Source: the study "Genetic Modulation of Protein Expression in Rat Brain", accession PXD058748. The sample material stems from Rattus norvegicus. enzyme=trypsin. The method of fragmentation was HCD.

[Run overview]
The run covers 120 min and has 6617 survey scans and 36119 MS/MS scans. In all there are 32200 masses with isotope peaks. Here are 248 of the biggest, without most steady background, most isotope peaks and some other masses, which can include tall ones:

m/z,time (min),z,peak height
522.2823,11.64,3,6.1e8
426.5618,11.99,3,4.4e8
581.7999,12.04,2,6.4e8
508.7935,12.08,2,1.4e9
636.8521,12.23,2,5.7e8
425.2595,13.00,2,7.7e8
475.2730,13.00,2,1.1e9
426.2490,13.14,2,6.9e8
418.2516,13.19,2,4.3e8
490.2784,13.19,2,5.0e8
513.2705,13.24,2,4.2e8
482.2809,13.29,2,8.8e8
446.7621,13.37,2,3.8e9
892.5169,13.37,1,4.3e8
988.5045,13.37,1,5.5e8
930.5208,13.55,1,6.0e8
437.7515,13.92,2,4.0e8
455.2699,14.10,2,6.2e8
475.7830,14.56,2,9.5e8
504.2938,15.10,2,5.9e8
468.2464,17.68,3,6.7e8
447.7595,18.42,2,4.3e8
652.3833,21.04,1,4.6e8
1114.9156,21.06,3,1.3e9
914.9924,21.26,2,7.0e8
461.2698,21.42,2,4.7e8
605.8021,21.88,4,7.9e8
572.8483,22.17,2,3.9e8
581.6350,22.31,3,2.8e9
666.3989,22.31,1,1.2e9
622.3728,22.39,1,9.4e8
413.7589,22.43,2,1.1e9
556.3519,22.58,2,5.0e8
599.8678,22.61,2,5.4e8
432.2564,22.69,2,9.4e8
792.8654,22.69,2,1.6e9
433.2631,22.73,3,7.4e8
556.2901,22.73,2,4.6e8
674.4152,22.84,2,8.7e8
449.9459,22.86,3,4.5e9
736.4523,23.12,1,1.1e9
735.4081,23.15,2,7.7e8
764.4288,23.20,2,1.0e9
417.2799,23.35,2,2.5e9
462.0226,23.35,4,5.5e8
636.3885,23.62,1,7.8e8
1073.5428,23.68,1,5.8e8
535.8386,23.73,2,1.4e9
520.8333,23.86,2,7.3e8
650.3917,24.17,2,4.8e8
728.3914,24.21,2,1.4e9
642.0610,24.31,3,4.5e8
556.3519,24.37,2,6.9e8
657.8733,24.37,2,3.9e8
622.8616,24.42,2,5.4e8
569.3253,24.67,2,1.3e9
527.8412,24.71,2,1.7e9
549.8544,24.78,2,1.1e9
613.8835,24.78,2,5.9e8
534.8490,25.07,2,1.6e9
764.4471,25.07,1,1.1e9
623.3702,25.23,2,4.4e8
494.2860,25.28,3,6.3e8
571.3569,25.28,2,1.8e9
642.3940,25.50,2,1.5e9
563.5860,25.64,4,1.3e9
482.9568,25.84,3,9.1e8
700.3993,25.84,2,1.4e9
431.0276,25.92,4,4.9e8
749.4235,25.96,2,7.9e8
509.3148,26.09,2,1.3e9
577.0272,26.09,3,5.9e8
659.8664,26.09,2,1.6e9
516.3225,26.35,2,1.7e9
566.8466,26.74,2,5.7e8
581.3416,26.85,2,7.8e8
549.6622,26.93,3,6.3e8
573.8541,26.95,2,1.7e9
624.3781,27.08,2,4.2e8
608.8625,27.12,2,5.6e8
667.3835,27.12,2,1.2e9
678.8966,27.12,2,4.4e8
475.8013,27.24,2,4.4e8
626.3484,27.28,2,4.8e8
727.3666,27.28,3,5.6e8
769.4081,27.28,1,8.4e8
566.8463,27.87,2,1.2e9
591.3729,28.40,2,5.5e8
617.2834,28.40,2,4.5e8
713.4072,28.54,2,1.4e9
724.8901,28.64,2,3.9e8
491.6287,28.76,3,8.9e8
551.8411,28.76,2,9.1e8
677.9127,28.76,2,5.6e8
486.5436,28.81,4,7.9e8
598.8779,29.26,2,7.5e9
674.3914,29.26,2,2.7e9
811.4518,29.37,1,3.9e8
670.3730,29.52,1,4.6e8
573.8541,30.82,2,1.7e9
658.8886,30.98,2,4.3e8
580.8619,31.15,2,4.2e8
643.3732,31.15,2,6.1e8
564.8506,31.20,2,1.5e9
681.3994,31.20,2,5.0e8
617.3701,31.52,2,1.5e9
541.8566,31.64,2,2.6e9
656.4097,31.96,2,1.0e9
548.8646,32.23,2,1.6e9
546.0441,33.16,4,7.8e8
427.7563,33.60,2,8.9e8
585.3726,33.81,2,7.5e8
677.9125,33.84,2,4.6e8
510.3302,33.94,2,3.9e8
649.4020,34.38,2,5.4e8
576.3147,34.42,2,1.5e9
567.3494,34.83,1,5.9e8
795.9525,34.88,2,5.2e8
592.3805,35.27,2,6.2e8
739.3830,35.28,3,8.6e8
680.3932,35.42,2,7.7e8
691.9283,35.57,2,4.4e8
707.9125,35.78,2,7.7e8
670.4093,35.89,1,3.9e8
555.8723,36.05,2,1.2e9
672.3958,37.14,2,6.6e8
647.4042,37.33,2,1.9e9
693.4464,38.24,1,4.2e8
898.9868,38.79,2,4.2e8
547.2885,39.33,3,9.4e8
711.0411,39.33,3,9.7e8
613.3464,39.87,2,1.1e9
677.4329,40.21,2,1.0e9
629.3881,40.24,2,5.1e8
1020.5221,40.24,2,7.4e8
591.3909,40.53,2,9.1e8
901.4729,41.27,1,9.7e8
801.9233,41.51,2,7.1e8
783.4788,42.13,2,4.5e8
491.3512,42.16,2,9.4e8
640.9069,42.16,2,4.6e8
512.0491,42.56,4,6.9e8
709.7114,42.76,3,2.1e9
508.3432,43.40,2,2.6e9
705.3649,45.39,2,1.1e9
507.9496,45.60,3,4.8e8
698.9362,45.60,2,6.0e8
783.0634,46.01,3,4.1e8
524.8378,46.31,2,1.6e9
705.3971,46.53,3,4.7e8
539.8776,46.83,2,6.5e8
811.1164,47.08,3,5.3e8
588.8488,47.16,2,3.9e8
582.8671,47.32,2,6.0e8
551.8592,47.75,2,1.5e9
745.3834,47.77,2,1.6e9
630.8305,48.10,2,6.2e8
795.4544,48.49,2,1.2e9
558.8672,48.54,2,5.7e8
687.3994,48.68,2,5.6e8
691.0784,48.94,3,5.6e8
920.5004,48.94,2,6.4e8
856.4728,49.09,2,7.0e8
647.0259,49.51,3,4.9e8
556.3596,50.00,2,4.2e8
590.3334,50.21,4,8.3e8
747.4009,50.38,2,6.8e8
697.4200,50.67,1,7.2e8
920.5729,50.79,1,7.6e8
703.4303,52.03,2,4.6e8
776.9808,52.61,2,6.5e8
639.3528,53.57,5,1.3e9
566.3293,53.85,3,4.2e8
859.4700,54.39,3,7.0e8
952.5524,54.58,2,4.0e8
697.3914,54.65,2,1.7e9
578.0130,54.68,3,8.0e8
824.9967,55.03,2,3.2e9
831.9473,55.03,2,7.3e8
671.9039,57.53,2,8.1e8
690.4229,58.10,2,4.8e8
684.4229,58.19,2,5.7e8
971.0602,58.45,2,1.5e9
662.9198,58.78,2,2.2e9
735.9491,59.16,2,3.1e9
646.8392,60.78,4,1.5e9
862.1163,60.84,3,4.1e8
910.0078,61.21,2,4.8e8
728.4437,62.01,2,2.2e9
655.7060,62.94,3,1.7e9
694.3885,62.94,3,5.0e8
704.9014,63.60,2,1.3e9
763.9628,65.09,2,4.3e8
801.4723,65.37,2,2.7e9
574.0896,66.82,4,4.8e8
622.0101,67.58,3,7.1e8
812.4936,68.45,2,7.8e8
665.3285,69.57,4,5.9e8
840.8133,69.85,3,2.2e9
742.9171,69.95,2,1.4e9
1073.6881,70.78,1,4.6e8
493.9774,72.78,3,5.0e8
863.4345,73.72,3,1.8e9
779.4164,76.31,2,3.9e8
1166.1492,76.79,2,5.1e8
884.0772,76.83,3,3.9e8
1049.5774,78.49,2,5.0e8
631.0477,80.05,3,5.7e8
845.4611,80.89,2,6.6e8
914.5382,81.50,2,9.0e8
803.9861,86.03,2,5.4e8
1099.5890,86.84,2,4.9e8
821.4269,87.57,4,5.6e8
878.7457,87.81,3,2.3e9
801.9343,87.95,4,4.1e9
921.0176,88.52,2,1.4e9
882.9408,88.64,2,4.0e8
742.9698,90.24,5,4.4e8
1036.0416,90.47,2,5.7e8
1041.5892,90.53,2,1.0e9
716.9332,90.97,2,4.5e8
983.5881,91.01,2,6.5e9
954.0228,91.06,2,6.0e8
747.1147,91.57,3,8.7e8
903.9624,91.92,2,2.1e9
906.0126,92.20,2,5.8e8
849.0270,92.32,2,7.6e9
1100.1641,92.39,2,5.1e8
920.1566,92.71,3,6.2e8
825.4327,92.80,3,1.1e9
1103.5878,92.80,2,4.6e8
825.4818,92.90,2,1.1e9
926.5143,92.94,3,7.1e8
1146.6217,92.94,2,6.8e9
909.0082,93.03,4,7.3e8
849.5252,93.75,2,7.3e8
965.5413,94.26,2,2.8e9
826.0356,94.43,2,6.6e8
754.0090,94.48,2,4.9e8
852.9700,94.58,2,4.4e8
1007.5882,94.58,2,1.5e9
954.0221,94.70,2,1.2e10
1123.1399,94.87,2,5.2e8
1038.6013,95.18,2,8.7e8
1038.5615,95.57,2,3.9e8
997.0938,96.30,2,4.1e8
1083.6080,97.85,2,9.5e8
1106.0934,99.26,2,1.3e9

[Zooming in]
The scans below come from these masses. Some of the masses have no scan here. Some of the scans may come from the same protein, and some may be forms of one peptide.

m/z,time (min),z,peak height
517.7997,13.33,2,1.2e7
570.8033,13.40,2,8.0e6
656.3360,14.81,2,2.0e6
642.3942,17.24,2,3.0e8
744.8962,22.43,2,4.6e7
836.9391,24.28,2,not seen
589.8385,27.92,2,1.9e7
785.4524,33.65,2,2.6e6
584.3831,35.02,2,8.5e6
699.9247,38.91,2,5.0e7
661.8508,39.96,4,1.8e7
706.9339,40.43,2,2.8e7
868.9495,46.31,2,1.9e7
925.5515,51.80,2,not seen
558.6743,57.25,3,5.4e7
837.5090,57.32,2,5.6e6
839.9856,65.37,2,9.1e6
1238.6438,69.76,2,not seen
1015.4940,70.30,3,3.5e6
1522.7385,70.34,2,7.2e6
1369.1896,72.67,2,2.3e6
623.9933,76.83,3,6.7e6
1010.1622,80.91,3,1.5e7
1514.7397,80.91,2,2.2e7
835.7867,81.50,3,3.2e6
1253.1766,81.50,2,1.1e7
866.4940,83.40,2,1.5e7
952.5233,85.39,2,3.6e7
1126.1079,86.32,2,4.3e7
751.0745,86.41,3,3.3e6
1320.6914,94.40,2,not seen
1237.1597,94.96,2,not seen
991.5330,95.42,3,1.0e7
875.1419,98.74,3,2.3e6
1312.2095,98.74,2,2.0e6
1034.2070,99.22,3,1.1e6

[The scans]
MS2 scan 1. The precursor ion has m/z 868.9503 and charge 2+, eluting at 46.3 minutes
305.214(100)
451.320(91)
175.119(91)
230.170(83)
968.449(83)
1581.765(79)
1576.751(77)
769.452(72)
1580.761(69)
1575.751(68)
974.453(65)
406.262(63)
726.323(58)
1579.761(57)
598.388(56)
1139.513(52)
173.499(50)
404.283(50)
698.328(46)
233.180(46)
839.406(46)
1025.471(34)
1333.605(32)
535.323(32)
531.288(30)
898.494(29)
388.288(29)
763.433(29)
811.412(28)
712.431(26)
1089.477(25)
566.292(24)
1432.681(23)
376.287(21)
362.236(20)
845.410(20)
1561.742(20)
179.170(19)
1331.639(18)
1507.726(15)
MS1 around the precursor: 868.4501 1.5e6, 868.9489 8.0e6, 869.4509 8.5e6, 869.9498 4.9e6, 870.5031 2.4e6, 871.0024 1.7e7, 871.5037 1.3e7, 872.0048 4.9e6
Interpretation: (tmtpro)-TC(cam)C(cam)LEGNFK(tmtpro) (99%)
Protein: Voltage-dependent calcium channel gamma-2 subunit (Cacng2, Q71RJ2)
Peak annotations: 305.21 = cleaved tag, 451.32 = y1, 968.45 = b5, 769.45 = y4, 406.26 = b1, 726.32 = b3, 598.39 = y2, 1139.51 = b7, 698.33 = a3, 839.41 = b4, 1025.47 = b6, 898.49 = y5, 811.41 = a4, 712.43 = y3, 566.29 = b2, 1331.64 = y8

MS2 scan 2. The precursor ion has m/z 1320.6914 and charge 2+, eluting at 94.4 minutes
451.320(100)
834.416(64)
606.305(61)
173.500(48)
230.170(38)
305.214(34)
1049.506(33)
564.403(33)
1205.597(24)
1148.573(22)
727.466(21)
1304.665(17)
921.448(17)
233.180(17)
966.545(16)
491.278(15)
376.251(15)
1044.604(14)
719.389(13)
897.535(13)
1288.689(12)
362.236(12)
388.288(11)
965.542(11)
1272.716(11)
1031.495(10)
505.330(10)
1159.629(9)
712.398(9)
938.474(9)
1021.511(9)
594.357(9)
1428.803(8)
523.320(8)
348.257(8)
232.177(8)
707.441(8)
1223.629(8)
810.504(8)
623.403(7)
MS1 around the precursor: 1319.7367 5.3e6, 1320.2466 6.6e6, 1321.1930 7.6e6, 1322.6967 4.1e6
Interpretation: (tmtpro)-GEDLDSQVGVIDFSM(ox)YLK(tmtpro) (99%)
Protein: RUN and FYVE domain containing 3 (Rufy3, A0A8I6ARF6)
Peak annotations: 451.32 = y1, 834.42 = b5, 606.31 = b3, 305.21 = cleaved tag, 1049.51 = b7, 564.40 = y2, 1205.60 = b9, 1148.57 = b8, 727.47 = y3, 1304.67 = b10, 921.45 = b6, 491.28 = b2, 1044.60 = y6-CH4SO, 719.39 = b4, 897.54 = y5-CH4SO, 1288.69 = prec-CH4SO(2+), 362.24 = b1, 1272.72 = y8-CH4SO, 1031.50 = b7-H2O, 1159.63 = y7-CH4SO, 1021.51 = a7, 1428.80 = y10-CH4SO, 1223.63 = y7, 810.50 = y4-CH4SO

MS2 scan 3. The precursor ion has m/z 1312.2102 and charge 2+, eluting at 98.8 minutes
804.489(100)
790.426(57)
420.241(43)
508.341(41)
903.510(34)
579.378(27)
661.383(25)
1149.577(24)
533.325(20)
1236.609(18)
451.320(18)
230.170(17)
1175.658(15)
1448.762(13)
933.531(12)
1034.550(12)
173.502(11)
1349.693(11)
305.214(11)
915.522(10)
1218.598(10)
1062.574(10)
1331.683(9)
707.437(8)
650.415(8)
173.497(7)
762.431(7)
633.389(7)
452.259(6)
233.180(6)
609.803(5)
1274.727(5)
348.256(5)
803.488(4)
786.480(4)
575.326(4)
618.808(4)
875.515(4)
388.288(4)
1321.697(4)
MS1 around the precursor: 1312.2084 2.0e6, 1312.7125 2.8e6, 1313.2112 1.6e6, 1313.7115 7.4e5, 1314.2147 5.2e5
Interpretation: (tmtpro)-DLQEIMDSLVLEEPGAAGK(tmtpro) (99%)
Protein: Pleckstrin homology-like domain, family B, member 1 (Phldb1, A0ABK0LXJ5)
Peak annotations: 804.49 = y6, 790.43 = b4, 420.24 = b1, 508.34 = y2, 903.51 = b5, 579.38 = y3, 661.38 = b3, 1149.58 = b7, 533.33 = b2, 1236.61 = b8, 451.32 = y1, 1175.66 = y9, 1448.76 = b10, 933.53 = y7, 1034.55 = b6, 1349.69 = b9, 305.21 = cleaved tag, 915.52 = y7-H2O, 1218.60 = b8-H2O, 1062.57 = y8, 1331.68 = b9-H2O, 707.44 = y5, 650.42 = y4, 762.43 = a4, 633.39 = a3, 1274.73 = y10, 875.52 = a5, 1321.70 = a9

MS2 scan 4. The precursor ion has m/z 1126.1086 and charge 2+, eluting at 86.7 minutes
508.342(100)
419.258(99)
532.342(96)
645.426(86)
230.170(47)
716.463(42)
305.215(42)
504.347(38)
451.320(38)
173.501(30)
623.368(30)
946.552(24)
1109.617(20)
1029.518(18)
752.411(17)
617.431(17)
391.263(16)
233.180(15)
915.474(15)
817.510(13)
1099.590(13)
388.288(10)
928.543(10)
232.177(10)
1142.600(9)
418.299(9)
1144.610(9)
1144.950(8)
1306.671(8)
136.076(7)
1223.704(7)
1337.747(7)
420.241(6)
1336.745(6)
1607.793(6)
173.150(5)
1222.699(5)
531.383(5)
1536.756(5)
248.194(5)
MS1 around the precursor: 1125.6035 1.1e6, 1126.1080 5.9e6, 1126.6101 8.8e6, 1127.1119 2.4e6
Interpretation: (tmtpro)-NLIATEYLNYEDGK(tmtpro) (99%)
Protein: Methionine--tRNA ligase, cytoplasmic (Mars1, D3Z941)
Peak annotations: 508.34 = y2, 419.26 = b1, 532.34 = b2, 645.43 = b3, 716.46 = b4, 305.22 = cleaved tag, 504.35 = a2, 451.32 = y1, 623.37 = y3, 946.55 = b6, 1109.62 = b7, 1029.52 = y6, 752.41 = y4, 617.43 = a3, 391.26 = a1, 915.47 = y5, 817.51 = b5, 928.54 = b6-H2O, 1142.60 = y7, 136.08 = immonium Y, 1223.70 = b8+i, 1337.75 = b9+i, 1336.75 = b9, 1222.70 = b8

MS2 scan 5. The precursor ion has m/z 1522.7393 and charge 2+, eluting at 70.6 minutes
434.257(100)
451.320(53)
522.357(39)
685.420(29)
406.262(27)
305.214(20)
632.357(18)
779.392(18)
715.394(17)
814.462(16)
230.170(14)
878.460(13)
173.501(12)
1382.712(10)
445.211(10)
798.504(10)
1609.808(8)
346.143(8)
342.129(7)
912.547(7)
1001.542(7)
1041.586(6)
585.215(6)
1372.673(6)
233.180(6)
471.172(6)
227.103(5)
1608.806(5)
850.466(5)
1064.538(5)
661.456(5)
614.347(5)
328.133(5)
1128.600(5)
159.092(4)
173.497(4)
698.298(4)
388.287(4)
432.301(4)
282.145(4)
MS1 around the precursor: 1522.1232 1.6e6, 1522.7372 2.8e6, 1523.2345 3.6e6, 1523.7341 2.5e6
Interpretation: (tmtpro)-EPTM(ox)VWQEDPEPEDENLYAK(tmtpro) (99%)
Protein: NADH dehydrogenase [ubiquinone] 1 beta subcomplex subunit 11, mitochondrial (Ndufb11, A6JZT7)
Peak annotations: 434.26 = b1, 451.32 = y1, 522.36 = y2, 685.42 = y3, 406.26 = a1, 305.21 = cleaved tag, 632.36 = b3, 779.39 = b4, 715.39 = b4-CH4SO, 814.46 = b5-CH4SO, 878.46 = b5, 1382.71 = y9, 445.21 = int. PTM(ox)V, 798.50 = y4, 1609.81 = y11+i, 346.14 = int. PTM(ox), 342.13 = int. EDP, 912.55 = y5, 1041.59 = y6, 585.22 = int. PEDEN, 1372.67 = b9-CH4SO, 471.17 = int. EDPE, 227.10 = int. PE, 1608.81 = y11, 850.47 = a5, 1064.54 = b6, 614.35 = b3-H2O, 328.13 = int. PTM(ox)-H2O, 1128.60 = b7-CH4SO, 159.09 = immonium W, 698.30 = int. PEDENL

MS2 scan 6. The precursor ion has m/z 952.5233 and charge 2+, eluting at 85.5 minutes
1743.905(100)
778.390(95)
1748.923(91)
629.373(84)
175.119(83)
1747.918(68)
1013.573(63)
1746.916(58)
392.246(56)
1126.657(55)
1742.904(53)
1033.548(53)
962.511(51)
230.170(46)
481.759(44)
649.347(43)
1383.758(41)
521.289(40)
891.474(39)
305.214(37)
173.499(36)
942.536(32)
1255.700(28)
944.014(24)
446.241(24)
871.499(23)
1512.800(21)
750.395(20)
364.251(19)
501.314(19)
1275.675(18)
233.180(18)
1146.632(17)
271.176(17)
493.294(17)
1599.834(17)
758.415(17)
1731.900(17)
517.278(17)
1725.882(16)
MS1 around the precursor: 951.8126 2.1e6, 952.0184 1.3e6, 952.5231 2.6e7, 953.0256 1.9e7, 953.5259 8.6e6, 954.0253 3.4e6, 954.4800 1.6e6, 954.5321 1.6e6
Interpretation: (tmtpro)-SEQEIAALEQNVIR (99%)
Protein: LRR binding FLII interacting protein 1 (Lrrfip1, A0A8I6A6Y5)
Peak annotations: 778.39 = b4, 629.37 = y5, 175.12 = y1, 1013.57 = y9, 392.25 = b1, 1126.66 = y10, 1033.55 = b7, 962.51 = b6, 649.35 = b3, 1383.76 = y12, 521.29 = b2, 891.47 = b5, 305.21 = cleaved tag, 942.54 = y8, 1255.70 = y11, 944.01 = prec-NH3(2+), 871.50 = y7, 1512.80 = y13, 750.40 = a4, 364.25 = a1, 501.31 = y4, 1275.68 = b9, 1146.63 = b8, 271.18 = y2-NH3, 493.29 = a2, 758.42 = y6

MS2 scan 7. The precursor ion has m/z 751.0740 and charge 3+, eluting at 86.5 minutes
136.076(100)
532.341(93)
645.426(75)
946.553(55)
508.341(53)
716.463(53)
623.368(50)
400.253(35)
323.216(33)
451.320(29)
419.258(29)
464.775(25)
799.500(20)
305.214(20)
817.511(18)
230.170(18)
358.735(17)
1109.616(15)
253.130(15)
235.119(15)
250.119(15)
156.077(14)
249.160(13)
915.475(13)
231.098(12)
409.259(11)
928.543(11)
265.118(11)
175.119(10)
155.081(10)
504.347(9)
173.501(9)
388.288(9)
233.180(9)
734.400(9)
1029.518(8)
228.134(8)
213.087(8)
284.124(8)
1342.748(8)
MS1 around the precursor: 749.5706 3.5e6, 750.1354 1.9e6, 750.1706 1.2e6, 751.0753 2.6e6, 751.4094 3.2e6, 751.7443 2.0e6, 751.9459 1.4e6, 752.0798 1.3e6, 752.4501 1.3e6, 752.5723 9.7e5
Same neutral mass as scan 4, at another charge and at about the same time. Recurring here: that scan's b5, b6, b7, y1, y2, y3, y5 and y6.
Interpretation: (tmtpro)-NLIATEYLNYEDGK(tmtpro) (99%)
Protein: Methionine--tRNA ligase, cytoplasmic (Mars1, D3Z941)
Peak annotations: 136.08 = immonium Y, 532.34 = b2, 645.43 = b3, 946.55 = b6, 508.34 = y2, 716.46 = b4, 623.37 = y3, 451.32 = y1, 419.26 = b1, 799.50 = b5-H2O, 305.21 = cleaved tag, 817.51 = b5, 1109.62 = b7, 915.48 = y5, 231.10 = int. TE, 928.54 = b6-H2O, 504.35 = a2, 734.40 = y4-H2O, 1029.52 = y6, 228.13 = int. LN, 213.09 = int. TE-H2O

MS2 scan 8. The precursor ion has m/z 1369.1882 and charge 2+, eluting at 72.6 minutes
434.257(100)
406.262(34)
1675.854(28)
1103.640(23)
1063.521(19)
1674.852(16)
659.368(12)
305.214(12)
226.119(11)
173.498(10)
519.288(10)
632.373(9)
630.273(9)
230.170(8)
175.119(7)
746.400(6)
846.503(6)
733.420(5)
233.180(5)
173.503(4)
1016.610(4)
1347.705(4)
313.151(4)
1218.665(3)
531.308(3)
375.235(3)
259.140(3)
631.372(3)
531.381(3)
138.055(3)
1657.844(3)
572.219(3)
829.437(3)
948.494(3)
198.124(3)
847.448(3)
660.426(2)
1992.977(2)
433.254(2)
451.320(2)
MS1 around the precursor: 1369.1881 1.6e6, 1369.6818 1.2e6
Interpretation: (tmtpro)-EPQSTTDPTEEDSGILTLGSVTR (99%)
Protein: Myosin phosphatase Rho interacting protein (Mprip, A0A0G2JUR5)
Peak annotations: 434.26 = b1, 406.26 = a1, 1675.85 = y16+i, 1103.64 = y11, 1063.52 = b7, 1674.85 = y16, 659.37 = b3, 305.21 = cleaved tag, 226.12 = int. PQ, 519.29 = y5, 632.37 = y6, 630.27 = int. PQSTTD, 175.12 = y1, 746.40 = b4, 846.50 = y8, 733.42 = y7, 1016.61 = y10, 1347.71 = y13, 313.15 = int. PQS, 1218.67 = y12, 531.31 = b2, 375.24 = y3, 259.14 = y2-NH3, 631.37 = a3, 572.22 = int. PTEED, 829.44 = b5-H2O, 948.49 = b6, 198.12 = int. PQ-CO, 847.45 = b5

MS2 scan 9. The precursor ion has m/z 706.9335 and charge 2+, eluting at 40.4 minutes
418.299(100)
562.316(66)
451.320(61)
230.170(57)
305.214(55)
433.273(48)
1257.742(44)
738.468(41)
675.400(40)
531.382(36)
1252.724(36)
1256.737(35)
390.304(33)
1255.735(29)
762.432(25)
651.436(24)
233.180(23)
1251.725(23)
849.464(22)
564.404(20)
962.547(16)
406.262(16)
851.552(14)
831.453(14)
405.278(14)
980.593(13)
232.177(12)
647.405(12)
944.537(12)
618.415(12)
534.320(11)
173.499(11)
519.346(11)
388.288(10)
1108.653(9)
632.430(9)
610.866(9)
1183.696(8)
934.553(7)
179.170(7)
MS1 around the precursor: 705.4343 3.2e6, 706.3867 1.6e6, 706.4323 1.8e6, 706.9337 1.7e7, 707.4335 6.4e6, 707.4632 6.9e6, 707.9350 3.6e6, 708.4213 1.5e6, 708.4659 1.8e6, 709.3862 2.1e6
Interpretation: (tmtpro)-QEISSLK(tmtpro) (65%); else (tmtpro)-QELSSLK(tmtpro) (30%)
Protein: Myosin phosphatase Rho interacting protein (Mprip, A0A0G2JUR5)
Peak annotations under the best match: 562.32 = b2, 451.32 = y1, 305.21 = cleaved tag, 433.27 = b1, 738.47 = y4, 675.40 = b3, 762.43 = b4, 651.44 = y3, 849.46 = b5, 564.40 = y2, 962.55 = b6, 851.55 = y5, 831.45 = b5-H2O, 405.28 = a1, 980.59 = y6, 647.41 = a3, 944.54 = b6-H2O, 534.32 = a2, 934.55 = a6

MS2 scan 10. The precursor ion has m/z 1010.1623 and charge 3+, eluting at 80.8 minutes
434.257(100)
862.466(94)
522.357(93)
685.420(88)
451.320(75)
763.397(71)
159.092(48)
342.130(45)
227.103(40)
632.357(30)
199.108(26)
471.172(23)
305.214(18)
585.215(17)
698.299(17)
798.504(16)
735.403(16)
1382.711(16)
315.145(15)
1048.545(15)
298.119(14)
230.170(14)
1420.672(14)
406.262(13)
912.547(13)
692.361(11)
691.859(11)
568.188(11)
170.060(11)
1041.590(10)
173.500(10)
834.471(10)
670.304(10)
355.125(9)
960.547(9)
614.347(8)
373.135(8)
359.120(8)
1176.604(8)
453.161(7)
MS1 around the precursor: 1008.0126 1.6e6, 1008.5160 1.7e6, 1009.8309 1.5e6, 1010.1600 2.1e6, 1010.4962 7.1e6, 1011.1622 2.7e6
Against scan 5, the neutral mass is about 16.00 Da lighter. Shared peaks include that scan's b3, y1, y2, y3, y4, y5, y6 and y9. Moved by the same mass: that scan's b4 to 763.40, b5 to 862.47, b6 to 1048.55.
Interpretation: (tmtpro)-EPTMVWQEDPEPEDENLYAK(tmtpro) (99%)
Protein: NADH dehydrogenase [ubiquinone] 1 beta subcomplex subunit 11, mitochondrial (Ndufb11, A6JZT7)
Peak annotations: 434.26 = b1, 862.47 = b5, 522.36 = y2, 685.42 = y3, 451.32 = y1, 763.40 = b4, 159.09 = immonium W, 342.13 = int. EDP, 227.10 = int. PE, 632.36 = b3, 199.11 = int. PT, 471.17 = int. EDPE, 305.21 = cleaved tag, 585.22 = int. PEDEN, 698.30 = int. PEDENL, 798.50 = y4, 735.40 = a4, 1382.71 = y9, 315.15 = int. WQ, 1048.55 = b6, 1420.67 = b9, 406.26 = a1, 912.55 = y5, 692.36 = y9(2+)+i, 691.86 = y9(2+), 1041.59 = y6, 834.47 = a5, 355.13 = int. QED-H2O, 614.35 = b3-H2O, 373.14 = int. QED, 359.12 = int. DEN, 1176.60 = b7

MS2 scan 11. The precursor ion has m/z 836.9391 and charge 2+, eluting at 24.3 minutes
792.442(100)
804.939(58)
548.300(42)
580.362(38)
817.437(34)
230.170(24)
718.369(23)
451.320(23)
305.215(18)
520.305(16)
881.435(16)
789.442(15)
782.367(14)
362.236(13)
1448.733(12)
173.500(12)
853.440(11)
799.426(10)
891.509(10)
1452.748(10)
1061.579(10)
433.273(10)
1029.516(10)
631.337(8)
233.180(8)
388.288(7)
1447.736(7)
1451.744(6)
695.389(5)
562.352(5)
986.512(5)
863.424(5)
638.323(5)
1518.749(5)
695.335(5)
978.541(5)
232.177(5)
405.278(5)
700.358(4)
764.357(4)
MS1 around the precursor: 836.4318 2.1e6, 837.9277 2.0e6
Interpretation: (tmtpro)-GADM(ox)SVPDEK(tmtpro) (99%)
Protein: Ankyrin repeat and FYVE domain containing 1 (Ankfy1, A0A8I5Y6Q8)
Peak annotations: 792.44 = y4, 804.94 = prec-CH4SO(2+), 548.30 = b3, 580.36 = y2, 817.44 = b6-CH4SO, 718.37 = b5-CH4SO, 451.32 = y1, 305.22 = cleaved tag, 520.31 = a3, 881.44 = b6, 782.37 = b5, 362.24 = b1, 853.44 = a6, 891.51 = y5, 1061.58 = y7-CH4SO, 433.27 = b2, 1029.52 = b8-CH4SO, 631.34 = b4-CH4SO, 695.39 = y3, 562.35 = y2-H2O, 863.42 = b6-H2O, 695.34 = b4, 978.54 = y6, 405.28 = a2, 764.36 = b5-H2O

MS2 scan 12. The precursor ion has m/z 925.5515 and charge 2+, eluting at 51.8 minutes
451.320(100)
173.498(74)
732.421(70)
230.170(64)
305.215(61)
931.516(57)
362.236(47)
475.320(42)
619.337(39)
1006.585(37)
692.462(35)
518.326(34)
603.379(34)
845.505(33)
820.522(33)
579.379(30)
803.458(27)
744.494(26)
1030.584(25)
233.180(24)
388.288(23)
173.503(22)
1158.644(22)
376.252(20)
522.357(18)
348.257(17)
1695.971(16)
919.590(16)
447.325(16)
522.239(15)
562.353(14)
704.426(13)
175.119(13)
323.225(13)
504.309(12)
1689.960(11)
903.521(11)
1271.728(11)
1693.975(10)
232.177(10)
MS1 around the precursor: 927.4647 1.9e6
Interpretation: (tmtpro)-GIQEAQVQLQK(tmtpro) (99%)
Protein: Pyridoxal-dependent decarboxylase domain-containing protein 1 (Pdxdc1, A0A1W2Q6L1)
Peak annotations: 451.32 = y1, 732.42 = b4, 305.22 = cleaved tag, 931.52 = b6, 362.24 = b1, 475.32 = b2, 692.46 = y3, 603.38 = b3, 820.52 = y4, 579.38 = y2, 803.46 = b5, 1030.58 = b7, 1158.64 = b8, 919.59 = y5, 447.33 = a2, 562.35 = y2-NH3, 704.43 = a4, 903.52 = a6, 1271.73 = b9

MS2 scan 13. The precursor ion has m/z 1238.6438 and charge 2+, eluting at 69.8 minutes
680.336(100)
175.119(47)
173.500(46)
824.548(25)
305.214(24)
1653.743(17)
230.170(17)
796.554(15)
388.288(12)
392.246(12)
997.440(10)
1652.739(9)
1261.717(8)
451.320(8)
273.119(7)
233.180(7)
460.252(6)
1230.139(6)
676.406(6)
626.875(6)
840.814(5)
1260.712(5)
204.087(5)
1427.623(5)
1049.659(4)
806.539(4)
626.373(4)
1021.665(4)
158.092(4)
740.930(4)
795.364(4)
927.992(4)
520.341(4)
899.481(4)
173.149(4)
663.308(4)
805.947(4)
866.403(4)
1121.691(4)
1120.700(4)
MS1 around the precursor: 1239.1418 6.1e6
Interpretation: (tmtpro)-SK(tmtpro)PGAAMVEMADGYAVDR (99%)
Protein: Heterogeneous nuclear ribonucleoprotein L (Hnrnpl, F1LQ48)
Peak annotations: 680.34 = y6, 175.12 = y1, 824.55 = b2, 305.21 = cleaved tag, 1653.74 = y16+i, 796.55 = a2, 392.25 = b1, 997.44 = y9, 1652.74 = y16, 273.12 = y2-NH3, 460.25 = y4, 1230.14 = prec-NH3(2+), 1427.62 = y13, 1049.66 = b5, 806.54 = b2-H2O, 1021.67 = a5, 158.09 = y1-NH3, 795.36 = y7, 663.31 = y6-NH3, 805.95 = b10(2+), 866.40 = y8, 1120.70 = b6

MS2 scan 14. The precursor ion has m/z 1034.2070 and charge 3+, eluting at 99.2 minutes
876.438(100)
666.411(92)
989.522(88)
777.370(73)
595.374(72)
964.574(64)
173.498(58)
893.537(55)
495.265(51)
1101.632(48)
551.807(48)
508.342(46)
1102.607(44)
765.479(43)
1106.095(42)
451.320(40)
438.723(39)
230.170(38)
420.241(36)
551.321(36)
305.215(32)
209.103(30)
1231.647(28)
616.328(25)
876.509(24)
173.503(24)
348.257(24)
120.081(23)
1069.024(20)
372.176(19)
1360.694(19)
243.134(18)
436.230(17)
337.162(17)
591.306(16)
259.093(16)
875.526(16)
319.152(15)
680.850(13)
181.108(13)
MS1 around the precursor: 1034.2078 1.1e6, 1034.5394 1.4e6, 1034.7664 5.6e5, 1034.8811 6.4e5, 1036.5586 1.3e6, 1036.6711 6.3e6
Interpretation: (tmtpro)-DGNGEVLLEEFSEYIHAQVASGK(tmtpro) (99%)
Protein: Peptidyl-prolyl cis-trans isomerase FKBP9 (Fkbp9, Q66H94)
Peak annotations: 876.44 = b6, 666.41 = y4, 989.52 = b7, 777.37 = b5, 595.37 = y3, 964.57 = y7, 893.54 = y6, 1101.63 = y8, 508.34 = y2, 1102.61 = b8, 765.48 = y5, 451.32 = y1, 420.24 = b1, 551.32 = y8(2+), 305.22 = cleaved tag, 209.10 = int. HA, 1231.65 = b9, 876.51 = y6-NH3, 120.08 = immonium F, 1069.02 = b16(2+), 372.18 = int. LEE, 1360.69 = b10, 243.13 = int. LE, 436.23 = int. HAQV, 337.16 = int. HAQ, 591.31 = b3, 259.09 = int. EE, 875.53 = y6-H2O, 181.11 = int. HA-CO

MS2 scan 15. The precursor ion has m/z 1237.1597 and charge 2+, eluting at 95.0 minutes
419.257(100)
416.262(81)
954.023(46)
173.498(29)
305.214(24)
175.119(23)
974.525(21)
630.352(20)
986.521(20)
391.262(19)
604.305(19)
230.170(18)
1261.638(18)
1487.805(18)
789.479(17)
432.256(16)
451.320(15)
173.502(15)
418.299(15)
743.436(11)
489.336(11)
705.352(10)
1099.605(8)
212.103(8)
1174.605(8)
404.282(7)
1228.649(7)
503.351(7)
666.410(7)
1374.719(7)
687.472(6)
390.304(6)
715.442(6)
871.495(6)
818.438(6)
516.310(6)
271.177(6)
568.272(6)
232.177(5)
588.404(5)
Interpretation: (tmtpro)-NPNLQDLLSAEGVLSSDGALR (99%)
Protein: Misato mitochondrial distribution and morphology regulator 1 (Msto1, A0A8I6AIT8)
Peak annotations: 419.26 = b1, 416.26 = y4, 305.21 = cleaved tag, 175.12 = y1, 974.53 = y10, 630.35 = b3, 986.52 = b6, 391.26 = a1, 1261.64 = y13, 1487.81 = y15, 743.44 = b4, 705.35 = y7, 1099.61 = b7, 212.10 = int. PN, 1174.61 = y12, 1228.65 = prec-NH3(2+), 1374.72 = y14, 715.44 = a4, 871.50 = b5, 818.44 = y8, 516.31 = b2, 271.18 = y2-NH3, 568.27 = int. PNLQD

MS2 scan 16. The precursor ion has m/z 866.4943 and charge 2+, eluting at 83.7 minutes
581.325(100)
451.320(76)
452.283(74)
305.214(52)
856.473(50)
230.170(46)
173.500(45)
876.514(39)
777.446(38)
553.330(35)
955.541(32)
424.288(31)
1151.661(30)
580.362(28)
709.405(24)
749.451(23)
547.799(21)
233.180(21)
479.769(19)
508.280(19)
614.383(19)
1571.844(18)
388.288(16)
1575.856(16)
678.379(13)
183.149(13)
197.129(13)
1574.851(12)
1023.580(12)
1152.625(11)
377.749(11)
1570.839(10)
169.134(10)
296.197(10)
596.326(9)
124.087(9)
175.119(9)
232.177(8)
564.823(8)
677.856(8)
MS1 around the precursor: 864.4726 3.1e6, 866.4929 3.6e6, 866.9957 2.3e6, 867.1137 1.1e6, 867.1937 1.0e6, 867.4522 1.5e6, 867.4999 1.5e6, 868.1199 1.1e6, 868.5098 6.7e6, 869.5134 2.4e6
Interpretation: (tmtpro)-FEPVVFEEK(tmtpro) (99%)
Protein: Inward rectifier potassium channel 4 (Kcnj4, P52190)
Peak annotations: 581.33 = b2, 451.32 = y1, 452.28 = b1, 305.21 = cleaved tag, 856.47 = y4, 876.51 = b5, 777.45 = b4, 553.33 = a2, 955.54 = y5, 424.29 = a1, 1151.66 = y7, 580.36 = y2, 709.41 = y3, 749.45 = a4, 678.38 = b3, 197.13 = int. PV, 1023.58 = b6, 1152.63 = b7, 169.13 = int. PV-CO, 296.20 = int. PVV

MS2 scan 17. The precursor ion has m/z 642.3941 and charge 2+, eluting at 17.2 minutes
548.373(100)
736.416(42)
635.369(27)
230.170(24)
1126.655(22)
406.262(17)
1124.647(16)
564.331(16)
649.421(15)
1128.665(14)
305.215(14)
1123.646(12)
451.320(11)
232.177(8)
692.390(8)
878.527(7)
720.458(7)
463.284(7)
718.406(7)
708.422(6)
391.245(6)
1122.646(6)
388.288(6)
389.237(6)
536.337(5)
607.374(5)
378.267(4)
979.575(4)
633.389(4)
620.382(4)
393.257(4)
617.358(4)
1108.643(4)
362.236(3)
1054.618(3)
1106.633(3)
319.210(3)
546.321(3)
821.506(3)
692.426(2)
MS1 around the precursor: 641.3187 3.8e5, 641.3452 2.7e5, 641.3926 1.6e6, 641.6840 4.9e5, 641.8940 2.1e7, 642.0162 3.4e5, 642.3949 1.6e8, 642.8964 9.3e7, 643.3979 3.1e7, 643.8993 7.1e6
Interpretation: (tmtpro)-TASATPK(tmtpro) (70%)
Peak annotations: 548.37 = y2, 736.42 = b5, 635.37 = b4, 406.26 = b1, 564.33 = b3, 649.42 = y3, 305.22 = cleaved tag, 451.32 = y1, 878.53 = y6, 720.46 = y4, 718.41 = b5-H2O, 708.42 = a5, 536.34 = a3, 607.37 = a4, 378.27 = a1, 633.39 = prec-H2O(2+), 617.36 = b4-H2O, 546.32 = b3-H2O

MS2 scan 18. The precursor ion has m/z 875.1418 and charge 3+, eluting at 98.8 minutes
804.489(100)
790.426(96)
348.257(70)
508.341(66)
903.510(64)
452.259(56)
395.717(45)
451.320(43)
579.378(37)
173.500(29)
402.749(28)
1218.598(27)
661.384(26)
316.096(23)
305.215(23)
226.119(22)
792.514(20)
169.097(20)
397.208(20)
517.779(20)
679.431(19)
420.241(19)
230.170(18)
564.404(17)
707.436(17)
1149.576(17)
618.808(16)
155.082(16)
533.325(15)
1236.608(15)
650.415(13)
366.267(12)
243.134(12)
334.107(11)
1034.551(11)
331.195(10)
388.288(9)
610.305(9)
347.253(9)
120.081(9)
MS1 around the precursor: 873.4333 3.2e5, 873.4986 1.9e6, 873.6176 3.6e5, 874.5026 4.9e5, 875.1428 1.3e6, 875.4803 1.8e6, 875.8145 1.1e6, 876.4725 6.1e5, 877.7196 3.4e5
The same neutral mass as scan 3, at another charge and at about the same time. Shared peaks include scan 3's b7, b8, y1, y2, y3, y4, y5 and y6.
Interpretation: (tmtpro)-DLQEIMDSLVLEEPGAAGK(tmtpro) (99%)
Protein: Pleckstrin homology-like domain, family B, member 1 (Phldb1, A0ABK0LXJ5)
Peak annotations: 804.49 = y6, 790.43 = b4, 508.34 = y2, 903.51 = b5, 451.32 = y1, 579.38 = y3, 402.75 = y6(2+), 1218.60 = b8-H2O, 661.38 = b3, 316.10 = int. MDS-H2O, 305.22 = cleaved tag, 226.12 = int. PGA, 420.24 = b1, 707.44 = y5, 1149.58 = b7, 155.08 = int. PG, 533.33 = b2, 1236.61 = b8, 650.42 = y4, 243.13 = int. EI, 334.11 = int. MDS, 1034.55 = b6

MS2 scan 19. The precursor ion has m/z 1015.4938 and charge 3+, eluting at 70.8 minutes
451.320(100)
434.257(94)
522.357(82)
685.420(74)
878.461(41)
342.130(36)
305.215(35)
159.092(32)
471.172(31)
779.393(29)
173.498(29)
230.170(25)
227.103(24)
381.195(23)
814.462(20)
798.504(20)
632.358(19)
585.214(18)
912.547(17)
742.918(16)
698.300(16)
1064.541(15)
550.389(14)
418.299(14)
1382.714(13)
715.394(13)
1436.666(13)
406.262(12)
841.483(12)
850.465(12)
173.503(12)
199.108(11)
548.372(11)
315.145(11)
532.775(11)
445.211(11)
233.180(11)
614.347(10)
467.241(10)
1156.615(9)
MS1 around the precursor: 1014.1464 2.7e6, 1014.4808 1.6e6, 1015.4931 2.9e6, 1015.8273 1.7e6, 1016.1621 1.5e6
The same neutral mass as scan 5, in a different charge state and at about the same time. The peaks in common include that scan's b5, b6, y1, y2, y3, y4, y5 and y9.
Interpretation: (tmtpro)-EPTM(ox)VWQEDPEPEDENLYAK(tmtpro) (99%)
Protein: NADH dehydrogenase [ubiquinone] 1 beta subcomplex subunit 11, mitochondrial (Ndufb11, A6JZT7)
Peak annotations: 451.32 = y1, 434.26 = b1, 522.36 = y2, 685.42 = y3, 878.46 = b5, 342.13 = int. EDP, 305.22 = cleaved tag, 159.09 = immonium W, 471.17 = int. EDPE, 779.39 = b4, 227.10 = int. PE, 814.46 = b5-CH4SO, 798.50 = y4, 632.36 = b3, 585.21 = int. PEDEN, 912.55 = y5, 698.30 = int. PEDENL, 1064.54 = b6, 1382.71 = y9, 715.39 = b4-CH4SO, 1436.67 = b9, 406.26 = a1, 850.47 = a5, 199.11 = int. PT, 315.15 = int. WQ, 445.21 = int. PTM(ox)V, 614.35 = b3-H2O, 1156.62 = y7

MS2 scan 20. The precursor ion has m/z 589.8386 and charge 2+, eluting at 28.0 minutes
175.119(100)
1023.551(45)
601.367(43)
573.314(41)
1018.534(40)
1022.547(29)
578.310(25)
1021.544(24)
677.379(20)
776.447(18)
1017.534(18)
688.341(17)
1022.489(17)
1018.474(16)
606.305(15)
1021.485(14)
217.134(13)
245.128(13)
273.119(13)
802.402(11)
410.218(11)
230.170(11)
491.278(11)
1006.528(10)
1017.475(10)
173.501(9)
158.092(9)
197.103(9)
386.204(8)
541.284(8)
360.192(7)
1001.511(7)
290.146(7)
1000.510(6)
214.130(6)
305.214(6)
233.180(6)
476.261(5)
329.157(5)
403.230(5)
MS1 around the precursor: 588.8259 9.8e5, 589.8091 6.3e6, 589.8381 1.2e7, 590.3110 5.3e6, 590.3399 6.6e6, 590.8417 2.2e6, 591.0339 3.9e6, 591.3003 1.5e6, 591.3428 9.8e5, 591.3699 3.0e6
Interpretation: (tmtpro)-GTDVVLDR (99%)
Protein: Intracellular hyaluronan-binding protein 4 (Habp4, A1L1K8)
Peak annotations: 175.12 = y1, 601.37 = y5, 578.31 = b3, 677.38 = b4, 776.45 = b5, 273.12 = y2-NH3, 158.09 = y1-NH3, 386.20 = y3-NH3, 290.15 = y2, 305.21 = cleaved tag, 403.23 = y3

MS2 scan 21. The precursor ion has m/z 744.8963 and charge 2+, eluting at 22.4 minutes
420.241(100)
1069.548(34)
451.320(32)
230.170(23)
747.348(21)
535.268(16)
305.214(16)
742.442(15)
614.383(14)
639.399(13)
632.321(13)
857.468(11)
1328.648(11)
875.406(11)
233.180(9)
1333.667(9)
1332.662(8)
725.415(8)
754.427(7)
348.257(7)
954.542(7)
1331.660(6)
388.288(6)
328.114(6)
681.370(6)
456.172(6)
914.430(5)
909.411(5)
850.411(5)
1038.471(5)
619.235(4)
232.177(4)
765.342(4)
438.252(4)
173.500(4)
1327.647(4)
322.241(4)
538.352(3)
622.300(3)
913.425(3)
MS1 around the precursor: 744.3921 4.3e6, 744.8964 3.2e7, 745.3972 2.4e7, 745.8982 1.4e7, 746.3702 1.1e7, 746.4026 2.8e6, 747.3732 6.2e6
Interpretation: (tmtpro)-DPDDQYK(tmtpro) (99%)
Protein: U6 snRNA-associated Sm-like protein LSm7 (Lsm7, A0A8I5ZMR4)
Peak annotations: 420.24 = b1, 1069.55 = y6, 451.32 = y1, 747.35 = b4, 305.21 = cleaved tag, 742.44 = y3, 614.38 = y2, 632.32 = b3, 857.47 = y4, 875.41 = b5, 725.42 = y3-NH3, 328.11 = int. PDD, 456.17 = int. PDDQ, 1038.47 = b6, 619.24 = int. PDDQY

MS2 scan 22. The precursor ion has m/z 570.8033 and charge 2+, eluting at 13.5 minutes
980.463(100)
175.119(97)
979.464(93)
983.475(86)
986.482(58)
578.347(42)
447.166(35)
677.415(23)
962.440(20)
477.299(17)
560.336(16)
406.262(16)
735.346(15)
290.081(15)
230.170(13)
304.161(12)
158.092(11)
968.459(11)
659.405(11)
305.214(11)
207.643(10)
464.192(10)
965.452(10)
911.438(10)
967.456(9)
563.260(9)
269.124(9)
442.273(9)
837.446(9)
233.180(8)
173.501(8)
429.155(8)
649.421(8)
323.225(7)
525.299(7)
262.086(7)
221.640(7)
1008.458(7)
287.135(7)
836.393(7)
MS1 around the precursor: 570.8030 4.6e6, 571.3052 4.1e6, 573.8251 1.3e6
Interpretation: (tmtpro)-TATVC(cam)ER (99%)
Protein: Stromal cell derived factor 2 (Sdf2, D4A4H5)
Peak annotations: 175.12 = y1, 578.35 = b3, 447.17 = y3-NH3, 677.42 = b4, 477.30 = b2, 560.34 = b3-H2O, 406.26 = b1, 735.35 = y6, 304.16 = y2, 158.09 = y1-NH3, 659.41 = b4-H2O, 305.21 = cleaved tag, 464.19 = y3, 563.26 = y4, 837.45 = b5, 649.42 = a4, 287.14 = y2-NH3

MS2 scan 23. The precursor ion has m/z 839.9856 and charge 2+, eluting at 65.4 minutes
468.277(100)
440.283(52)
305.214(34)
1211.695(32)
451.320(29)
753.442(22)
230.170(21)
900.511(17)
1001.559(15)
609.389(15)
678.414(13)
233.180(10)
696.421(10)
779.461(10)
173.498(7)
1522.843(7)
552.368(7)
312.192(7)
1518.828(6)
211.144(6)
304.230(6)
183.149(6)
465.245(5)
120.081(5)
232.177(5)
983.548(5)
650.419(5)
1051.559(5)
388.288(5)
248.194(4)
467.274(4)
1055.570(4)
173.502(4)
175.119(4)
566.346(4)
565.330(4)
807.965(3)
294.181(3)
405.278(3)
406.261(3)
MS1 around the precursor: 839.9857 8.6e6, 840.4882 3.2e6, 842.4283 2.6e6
Interpretation: (tmtpro)-YPLTFGSGTK(tmtpro) (99%)
Protein: Anti-F4/80 kappa light chain variable region (A0A142BM04)
Peak annotations: 468.28 = b1, 440.28 = a1, 305.21 = cleaved tag, 1211.70 = y9, 451.32 = y1, 753.44 = y5, 900.51 = y6, 1001.56 = y7, 609.39 = y3, 678.41 = b3, 696.42 = y4, 779.46 = b4, 552.37 = y2, 312.19 = int. PLT, 211.14 = int. PL, 183.15 = int. PL-CO, 120.08 = immonium F, 983.55 = b6, 650.42 = a3, 565.33 = b2, 294.18 = int. PLT-H2O

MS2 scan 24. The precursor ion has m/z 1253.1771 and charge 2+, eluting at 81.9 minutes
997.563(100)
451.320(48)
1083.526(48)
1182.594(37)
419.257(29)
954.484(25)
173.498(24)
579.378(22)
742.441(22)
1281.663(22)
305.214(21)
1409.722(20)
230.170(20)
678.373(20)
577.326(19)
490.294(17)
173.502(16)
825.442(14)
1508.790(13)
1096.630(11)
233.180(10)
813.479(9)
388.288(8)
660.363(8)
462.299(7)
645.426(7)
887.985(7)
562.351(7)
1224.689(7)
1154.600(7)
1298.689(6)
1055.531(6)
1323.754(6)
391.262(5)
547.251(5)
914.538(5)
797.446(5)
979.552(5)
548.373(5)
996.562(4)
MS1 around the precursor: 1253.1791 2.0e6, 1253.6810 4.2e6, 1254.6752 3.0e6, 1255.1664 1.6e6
Interpretation: (tmtpro)-NASTFEEVVQVPSAYQK(tmtpro) (99%)
Protein: Src substrate cortactin (Cttn, Q66HL2)
Peak annotations: 997.56 = y6, 451.32 = y1, 1083.53 = b7, 1182.59 = b8, 419.26 = b1, 954.48 = b6, 579.38 = y2, 742.44 = y3, 1281.66 = b9, 305.21 = cleaved tag, 1409.72 = b10, 678.37 = b4, 577.33 = b3, 490.29 = b2, 825.44 = b5, 1508.79 = b11, 1096.63 = y7, 813.48 = y4, 660.36 = b4-H2O, 462.30 = a2, 562.35 = y2-NH3, 1224.69 = y8, 1154.60 = a8, 1055.53 = a7, 1323.75 = y9, 391.26 = a1, 547.25 = int. PSAYQ, 797.45 = a5, 979.55 = y6-H2O

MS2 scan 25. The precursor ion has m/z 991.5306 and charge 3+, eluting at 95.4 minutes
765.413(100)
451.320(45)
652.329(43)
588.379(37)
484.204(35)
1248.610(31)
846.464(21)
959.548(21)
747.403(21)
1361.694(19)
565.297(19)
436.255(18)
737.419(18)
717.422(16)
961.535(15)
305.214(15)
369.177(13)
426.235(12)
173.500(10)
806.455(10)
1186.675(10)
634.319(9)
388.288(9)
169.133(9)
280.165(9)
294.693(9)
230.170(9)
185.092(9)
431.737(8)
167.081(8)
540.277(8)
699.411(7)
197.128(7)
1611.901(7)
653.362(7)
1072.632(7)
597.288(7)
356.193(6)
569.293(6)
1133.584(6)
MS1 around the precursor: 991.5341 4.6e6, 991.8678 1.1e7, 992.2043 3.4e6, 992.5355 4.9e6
Interpretation: (tmtpro)-MESLPVGDDLPSLQNLLEEHK(tmtpro) (99%)
Protein: Utrophin (Utrn, G3V7L1)
Peak annotations: 765.41 = b4, 451.32 = y1, 652.33 = b3, 588.38 = y2, 484.20 = int. PVGDD, 1248.61 = b9, 846.46 = y4, 959.55 = y5, 747.40 = b4-H2O, 1361.69 = b10, 565.30 = b2, 436.26 = b1, 737.42 = a4, 717.42 = y3, 961.54 = b6, 305.21 = cleaved tag, 369.18 = int. PVGD, 426.24 = int. PSLQ, 806.46 = y11(2+), 1186.68 = y7, 634.32 = b3-H2O, 169.13 = int. PV-CO, 294.69 = y2(2+), 185.09 = int. PS, 167.08 = int. PS-H2O, 540.28 = int. PSLQN, 699.41 = y3-H2O, 197.13 = int. PV, 1611.90 = y11, 653.36 = int. PSLQNL, 1072.63 = y6, 597.29 = int. PVGDDL, 356.19 = int. LQN, 1133.58 = b8

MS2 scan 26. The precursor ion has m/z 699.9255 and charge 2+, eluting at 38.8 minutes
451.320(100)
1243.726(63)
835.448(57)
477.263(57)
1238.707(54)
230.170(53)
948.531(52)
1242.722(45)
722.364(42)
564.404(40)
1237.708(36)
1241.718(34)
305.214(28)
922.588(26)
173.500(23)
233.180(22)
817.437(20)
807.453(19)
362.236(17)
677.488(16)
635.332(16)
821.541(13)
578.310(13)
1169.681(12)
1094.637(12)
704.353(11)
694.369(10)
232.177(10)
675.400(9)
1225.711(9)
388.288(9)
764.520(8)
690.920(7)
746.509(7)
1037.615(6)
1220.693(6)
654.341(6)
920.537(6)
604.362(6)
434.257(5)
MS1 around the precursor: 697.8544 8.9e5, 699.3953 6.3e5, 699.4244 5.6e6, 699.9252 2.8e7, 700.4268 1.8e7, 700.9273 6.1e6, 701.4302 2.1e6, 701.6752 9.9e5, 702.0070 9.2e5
Interpretation: (tmtpro)-GDTGSLIK(tmtpro) (99%)
Protein: Methionine-R-sulfoxide reductase B2, mitochondrial (Msrb2, Q4FZX5)
Peak annotations: 451.32 = y1, 835.45 = b6, 477.26 = b2, 948.53 = b7, 722.36 = b5, 564.40 = y2, 305.21 = cleaved tag, 922.59 = y6, 817.44 = b6-H2O, 807.45 = a6, 362.24 = b1, 677.49 = y3, 635.33 = b4, 821.54 = y5, 578.31 = b3, 704.35 = b5-H2O, 694.37 = a5, 764.52 = y4, 690.92 = prec-H2O(2+), 746.51 = y4-H2O, 1037.62 = y7, 920.54 = a7

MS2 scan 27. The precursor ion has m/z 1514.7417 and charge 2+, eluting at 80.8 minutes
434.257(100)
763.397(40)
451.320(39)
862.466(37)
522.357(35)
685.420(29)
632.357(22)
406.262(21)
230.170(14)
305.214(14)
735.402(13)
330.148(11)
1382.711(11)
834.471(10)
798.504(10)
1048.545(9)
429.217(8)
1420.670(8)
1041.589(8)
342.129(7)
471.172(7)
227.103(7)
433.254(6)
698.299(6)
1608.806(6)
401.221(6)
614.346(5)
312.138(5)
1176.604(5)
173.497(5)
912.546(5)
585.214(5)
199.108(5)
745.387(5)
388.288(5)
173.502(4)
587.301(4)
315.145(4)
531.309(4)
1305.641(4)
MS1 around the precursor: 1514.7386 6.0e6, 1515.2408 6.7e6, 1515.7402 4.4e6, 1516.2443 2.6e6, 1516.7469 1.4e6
The same neutral mass as scan 10, at another charge and at about the same time. The peaks in common include that scan's b9, y1, y2, y3, y4, y5, y6 and y9.
Interpretation: (tmtpro)-EPTMVWQEDPEPEDENLYAK(tmtpro) (99%)
Protein: NADH dehydrogenase [ubiquinone] 1 beta subcomplex subunit 11, mitochondrial (Ndufb11, A6JZT7)
Peak annotations: 434.26 = b1, 763.40 = b4, 451.32 = y1, 862.47 = b5, 522.36 = y2, 685.42 = y3, 632.36 = b3, 406.26 = a1, 305.21 = cleaved tag, 735.40 = a4, 330.15 = int. PTM, 1382.71 = y9, 834.47 = a5, 798.50 = y4, 1048.55 = b6, 429.22 = int. PTMV, 1420.67 = b9, 1041.59 = y6, 342.13 = int. EDP, 471.17 = int. EDPE, 227.10 = int. PE, 698.30 = int. PEDENL, 1608.81 = y11, 614.35 = b3-H2O, 312.14 = int. PTM-H2O, 1176.60 = b7, 912.55 = y5, 585.21 = int. PEDEN, 199.11 = int. PT, 745.39 = b4-H2O, 315.15 = int. WQ, 531.31 = b2, 1305.64 = b8

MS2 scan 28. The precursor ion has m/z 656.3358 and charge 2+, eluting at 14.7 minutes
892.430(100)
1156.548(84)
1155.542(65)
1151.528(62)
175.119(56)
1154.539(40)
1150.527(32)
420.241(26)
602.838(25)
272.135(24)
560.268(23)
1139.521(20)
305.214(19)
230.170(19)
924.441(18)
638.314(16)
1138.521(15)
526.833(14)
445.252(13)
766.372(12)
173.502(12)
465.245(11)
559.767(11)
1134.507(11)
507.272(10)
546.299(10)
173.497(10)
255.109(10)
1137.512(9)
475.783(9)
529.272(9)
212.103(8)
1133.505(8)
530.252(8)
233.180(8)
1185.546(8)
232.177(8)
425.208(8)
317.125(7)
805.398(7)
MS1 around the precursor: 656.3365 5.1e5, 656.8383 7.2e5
Interpretation: (tmtpro)-DSMQTGVNR (99%)
Protein: G-protein coupled receptor-associated sorting protein 1 (Gprasp1, Q920R4)
Peak annotations: 892.43 = y8, 175.12 = y1, 420.24 = b1, 272.14 = y2-NH3, 305.21 = cleaved tag, 924.44 = b6, 638.31 = b3, 445.25 = y4, 766.37 = b4, 507.27 = b2, 546.30 = y5, 529.27 = y5-NH3, 805.40 = y7

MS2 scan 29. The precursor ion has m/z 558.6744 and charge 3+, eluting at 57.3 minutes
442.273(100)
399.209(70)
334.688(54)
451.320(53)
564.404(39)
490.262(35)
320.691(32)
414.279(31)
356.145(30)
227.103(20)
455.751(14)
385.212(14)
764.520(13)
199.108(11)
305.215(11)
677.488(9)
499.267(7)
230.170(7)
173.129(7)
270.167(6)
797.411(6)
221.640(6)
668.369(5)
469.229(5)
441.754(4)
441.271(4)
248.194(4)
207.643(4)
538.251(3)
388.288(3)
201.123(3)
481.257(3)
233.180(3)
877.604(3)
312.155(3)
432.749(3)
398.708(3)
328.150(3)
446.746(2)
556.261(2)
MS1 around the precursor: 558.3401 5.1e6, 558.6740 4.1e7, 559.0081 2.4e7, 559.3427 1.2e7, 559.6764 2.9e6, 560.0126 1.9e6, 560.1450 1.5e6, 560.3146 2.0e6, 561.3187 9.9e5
Interpretation: (tmtpro)-HPEELSLLK(tmtpro) (99%)
Protein: FERM domain containing kindlin 2 (Fermt2, A0A8I6G699)
Peak annotations: 442.27 = b1, 399.21 = b4(2+), 334.69 = b3(2+), 451.32 = y1, 564.40 = y2, 490.26 = b6-H2O(2+), 414.28 = a1, 356.15 = int. PEE, 227.10 = int. PE, 455.75 = b5(2+), 764.52 = y4, 199.11 = int. PE-CO, 305.22 = cleaved tag, 677.49 = y3, 499.27 = b6(2+), 173.13 = int. LS-CO, 270.17 = b2(2+), 797.41 = b4, 221.64 = b1(2+), 668.37 = b3, 469.23 = int. PEEL, 201.12 = int. LS, 877.60 = y5, 446.75 = b5-H2O(2+), 556.26 = int. PEELS

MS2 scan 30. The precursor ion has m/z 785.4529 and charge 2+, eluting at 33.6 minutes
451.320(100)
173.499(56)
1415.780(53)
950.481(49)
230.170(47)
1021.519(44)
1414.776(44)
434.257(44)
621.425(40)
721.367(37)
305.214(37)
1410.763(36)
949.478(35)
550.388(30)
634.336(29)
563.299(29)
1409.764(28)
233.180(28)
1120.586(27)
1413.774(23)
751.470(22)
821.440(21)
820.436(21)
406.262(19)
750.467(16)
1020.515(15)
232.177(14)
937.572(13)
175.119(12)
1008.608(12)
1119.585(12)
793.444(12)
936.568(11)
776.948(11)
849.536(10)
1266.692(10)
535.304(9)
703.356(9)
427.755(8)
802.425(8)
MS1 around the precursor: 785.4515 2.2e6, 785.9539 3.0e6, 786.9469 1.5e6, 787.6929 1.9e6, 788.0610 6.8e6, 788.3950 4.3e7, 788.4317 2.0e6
Interpretation: (tmtpro)-EEASVEAVK(tmtpro) (99%)
Protein: G-protein coupled receptor-associated sorting protein 1 (Gprasp1, Q920R4)
Peak annotations: 451.32 = y1, 434.26 = b1, 621.43 = y3, 721.37 = b4, 305.21 = cleaved tag, 949.48 = b6, 550.39 = y2, 634.34 = b3, 563.30 = b2, 821.44 = b5+i, 820.44 = b5, 406.26 = a1, 750.47 = y4, 1020.52 = b7, 937.57 = y6+i, 1119.59 = b8, 936.57 = y6, 849.54 = y5, 535.30 = a2, 703.36 = b4-H2O, 802.43 = b5-H2O

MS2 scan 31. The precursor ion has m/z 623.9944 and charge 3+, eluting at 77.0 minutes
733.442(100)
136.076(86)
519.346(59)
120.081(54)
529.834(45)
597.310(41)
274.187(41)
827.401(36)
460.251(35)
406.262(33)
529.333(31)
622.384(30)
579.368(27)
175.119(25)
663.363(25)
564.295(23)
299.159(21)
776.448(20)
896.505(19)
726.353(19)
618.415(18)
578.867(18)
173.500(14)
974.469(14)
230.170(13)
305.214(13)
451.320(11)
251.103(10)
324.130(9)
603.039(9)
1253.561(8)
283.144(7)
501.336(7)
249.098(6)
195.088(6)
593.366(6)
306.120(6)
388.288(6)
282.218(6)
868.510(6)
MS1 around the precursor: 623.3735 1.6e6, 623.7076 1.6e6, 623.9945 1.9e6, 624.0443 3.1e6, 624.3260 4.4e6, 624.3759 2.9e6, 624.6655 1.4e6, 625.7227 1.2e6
Interpretation: (tmtpro)-TLVDYFTEHGEVR (99%)
Protein: DNA-binding protein SMUBP-2 (Ighmbp2, Q9EQN5)
Peak annotations: 733.44 = b4, 136.08 = immonium Y, 519.35 = b2, 120.08 = immonium F, 597.31 = y5, 274.19 = y2, 827.40 = y7, 460.25 = y4, 406.26 = b1, 175.12 = y1, 299.16 = y5(2+), 896.51 = b5, 726.35 = y6, 618.42 = b3, 974.47 = y8, 305.21 = cleaved tag, 324.13 = int. EHG, 501.34 = b2-H2O, 195.09 = int. HG, 306.12 = int. EHG-H2O, 868.51 = a5

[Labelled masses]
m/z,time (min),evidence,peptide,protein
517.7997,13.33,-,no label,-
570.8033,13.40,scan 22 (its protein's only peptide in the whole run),(tmtpro)-TATVC(cam)ER,Sdf2 (rests on one peptide)
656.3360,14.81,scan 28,(tmtpro)-DSMQTGVNR,Gprasp1
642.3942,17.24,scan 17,(tmtpro)-TASATPK(tmtpro) (uncertain),-
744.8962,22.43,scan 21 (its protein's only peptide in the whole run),(tmtpro)-DPDDQYK(tmtpro),Lsm7 (rests on one peptide)
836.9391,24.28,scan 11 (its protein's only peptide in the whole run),(tmtpro)-GADM(ox)SVPDEK(tmtpro),Ankfy1 (rests on one peptide)
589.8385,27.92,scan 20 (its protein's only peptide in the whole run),(tmtpro)-GTDVVLDR,Habp4 (rests on one peptide)
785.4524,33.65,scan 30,(tmtpro)-EEASVEAVK(tmtpro),Gprasp1
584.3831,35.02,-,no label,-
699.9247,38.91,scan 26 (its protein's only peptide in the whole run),(tmtpro)-GDTGSLIK(tmtpro),Msrb2 (rests on one peptide)
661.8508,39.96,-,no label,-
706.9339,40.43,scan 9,(tmtpro)-QEISSLK(tmtpro) (I or L uncertain),Mprip
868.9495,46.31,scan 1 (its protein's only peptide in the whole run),(tmtpro)-TC(cam)C(cam)LEGNFK(tmtpro),Cacng2 (rests on one peptide)
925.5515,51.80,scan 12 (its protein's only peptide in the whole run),(tmtpro)-GIQEAQVQLQK(tmtpro),Pdxdc1 (rests on one peptide)
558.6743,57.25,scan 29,(tmtpro)-HPEELSLLK(tmtpro),Fermt2
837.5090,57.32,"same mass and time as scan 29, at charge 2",(tmtpro)-HPEELSLLK(tmtpro),Fermt2
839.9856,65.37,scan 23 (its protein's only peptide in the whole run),(tmtpro)-YPLTFGSGTK(tmtpro),Anti-F4/80 kappa light chain variable region (A0A142BM04) (rests on one peptide)
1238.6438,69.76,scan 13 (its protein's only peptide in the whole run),(tmtpro)-SK(tmtpro)PGAAMVEMADGYAVDR,Hnrnpl (rests on one peptide)
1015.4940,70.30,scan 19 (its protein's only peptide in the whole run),(tmtpro)-EPTM(ox)VWQEDPEPEDENLYAK(tmtpro),Ndufb11 (rests on one peptide)
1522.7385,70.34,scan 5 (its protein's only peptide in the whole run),(tmtpro)-EPTM(ox)VWQEDPEPEDENLYAK(tmtpro),Ndufb11 (rests on one peptide)
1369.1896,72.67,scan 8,(tmtpro)-EPQSTTDPTEEDSGILTLGSVTR,Mprip
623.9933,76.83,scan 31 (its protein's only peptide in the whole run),(tmtpro)-TLVDYFTEHGEVR,Ighmbp2 (rests on one peptide)
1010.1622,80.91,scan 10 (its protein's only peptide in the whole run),(tmtpro)-EPTMVWQEDPEPEDENLYAK(tmtpro),Ndufb11 (rests on one peptide)
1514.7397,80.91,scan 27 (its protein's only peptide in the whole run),(tmtpro)-EPTMVWQEDPEPEDENLYAK(tmtpro),Ndufb11 (rests on one peptide)
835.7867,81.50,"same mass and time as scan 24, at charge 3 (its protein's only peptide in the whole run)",(tmtpro)-NASTFEEVVQVPSAYQK(tmtpro),Cttn (rests on one peptide)
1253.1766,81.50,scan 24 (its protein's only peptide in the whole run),(tmtpro)-NASTFEEVVQVPSAYQK(tmtpro),Cttn (rests on one peptide)
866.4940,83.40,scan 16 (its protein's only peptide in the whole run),(tmtpro)-FEPVVFEEK(tmtpro),Kcnj4 (rests on one peptide)
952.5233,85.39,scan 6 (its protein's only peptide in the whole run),(tmtpro)-SEQEIAALEQNVIR,Lrrfip1 (rests on one peptide)
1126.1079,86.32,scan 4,(tmtpro)-NLIATEYLNYEDGK(tmtpro),Mars1
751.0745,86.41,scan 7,(tmtpro)-NLIATEYLNYEDGK(tmtpro),Mars1
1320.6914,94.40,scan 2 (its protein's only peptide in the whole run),(tmtpro)-GEDLDSQVGVIDFSM(ox)YLK(tmtpro),Rufy3 (rests on one peptide)
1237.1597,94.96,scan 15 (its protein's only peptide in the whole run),(tmtpro)-NPNLQDLLSAEGVLSSDGALR,Msto1 (rests on one peptide)
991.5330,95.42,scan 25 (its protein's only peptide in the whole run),(tmtpro)-MESLPVGDDLPSLQNLLEEHK(tmtpro),Utrn (rests on one peptide)
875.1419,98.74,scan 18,(tmtpro)-DLQEIMDSLVLEEPGAAGK(tmtpro),Phldb1
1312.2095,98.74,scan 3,(tmtpro)-DLQEIMDSLVLEEPGAAGK(tmtpro),Phldb1
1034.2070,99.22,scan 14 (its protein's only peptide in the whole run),(tmtpro)-DGNGEVLLEEFSEYIHAQVASGK(tmtpro),Fkbp9 (rests on one peptide)

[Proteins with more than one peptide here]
- Scans 8 and 9: 2 peptides of Myosin phosphatase Rho interacting protein (Mprip, A0A0G2JUR5). These scans cover residues 1233-1255 and 2308-2314 of its 2428 residues.
- Scans 28 and 30: 2 peptides of G-protein coupled receptor-associated sorting protein 1 (Gprasp1, Q920R4). These scans cover residues 816-824 and 880-888 of its 1346 residues.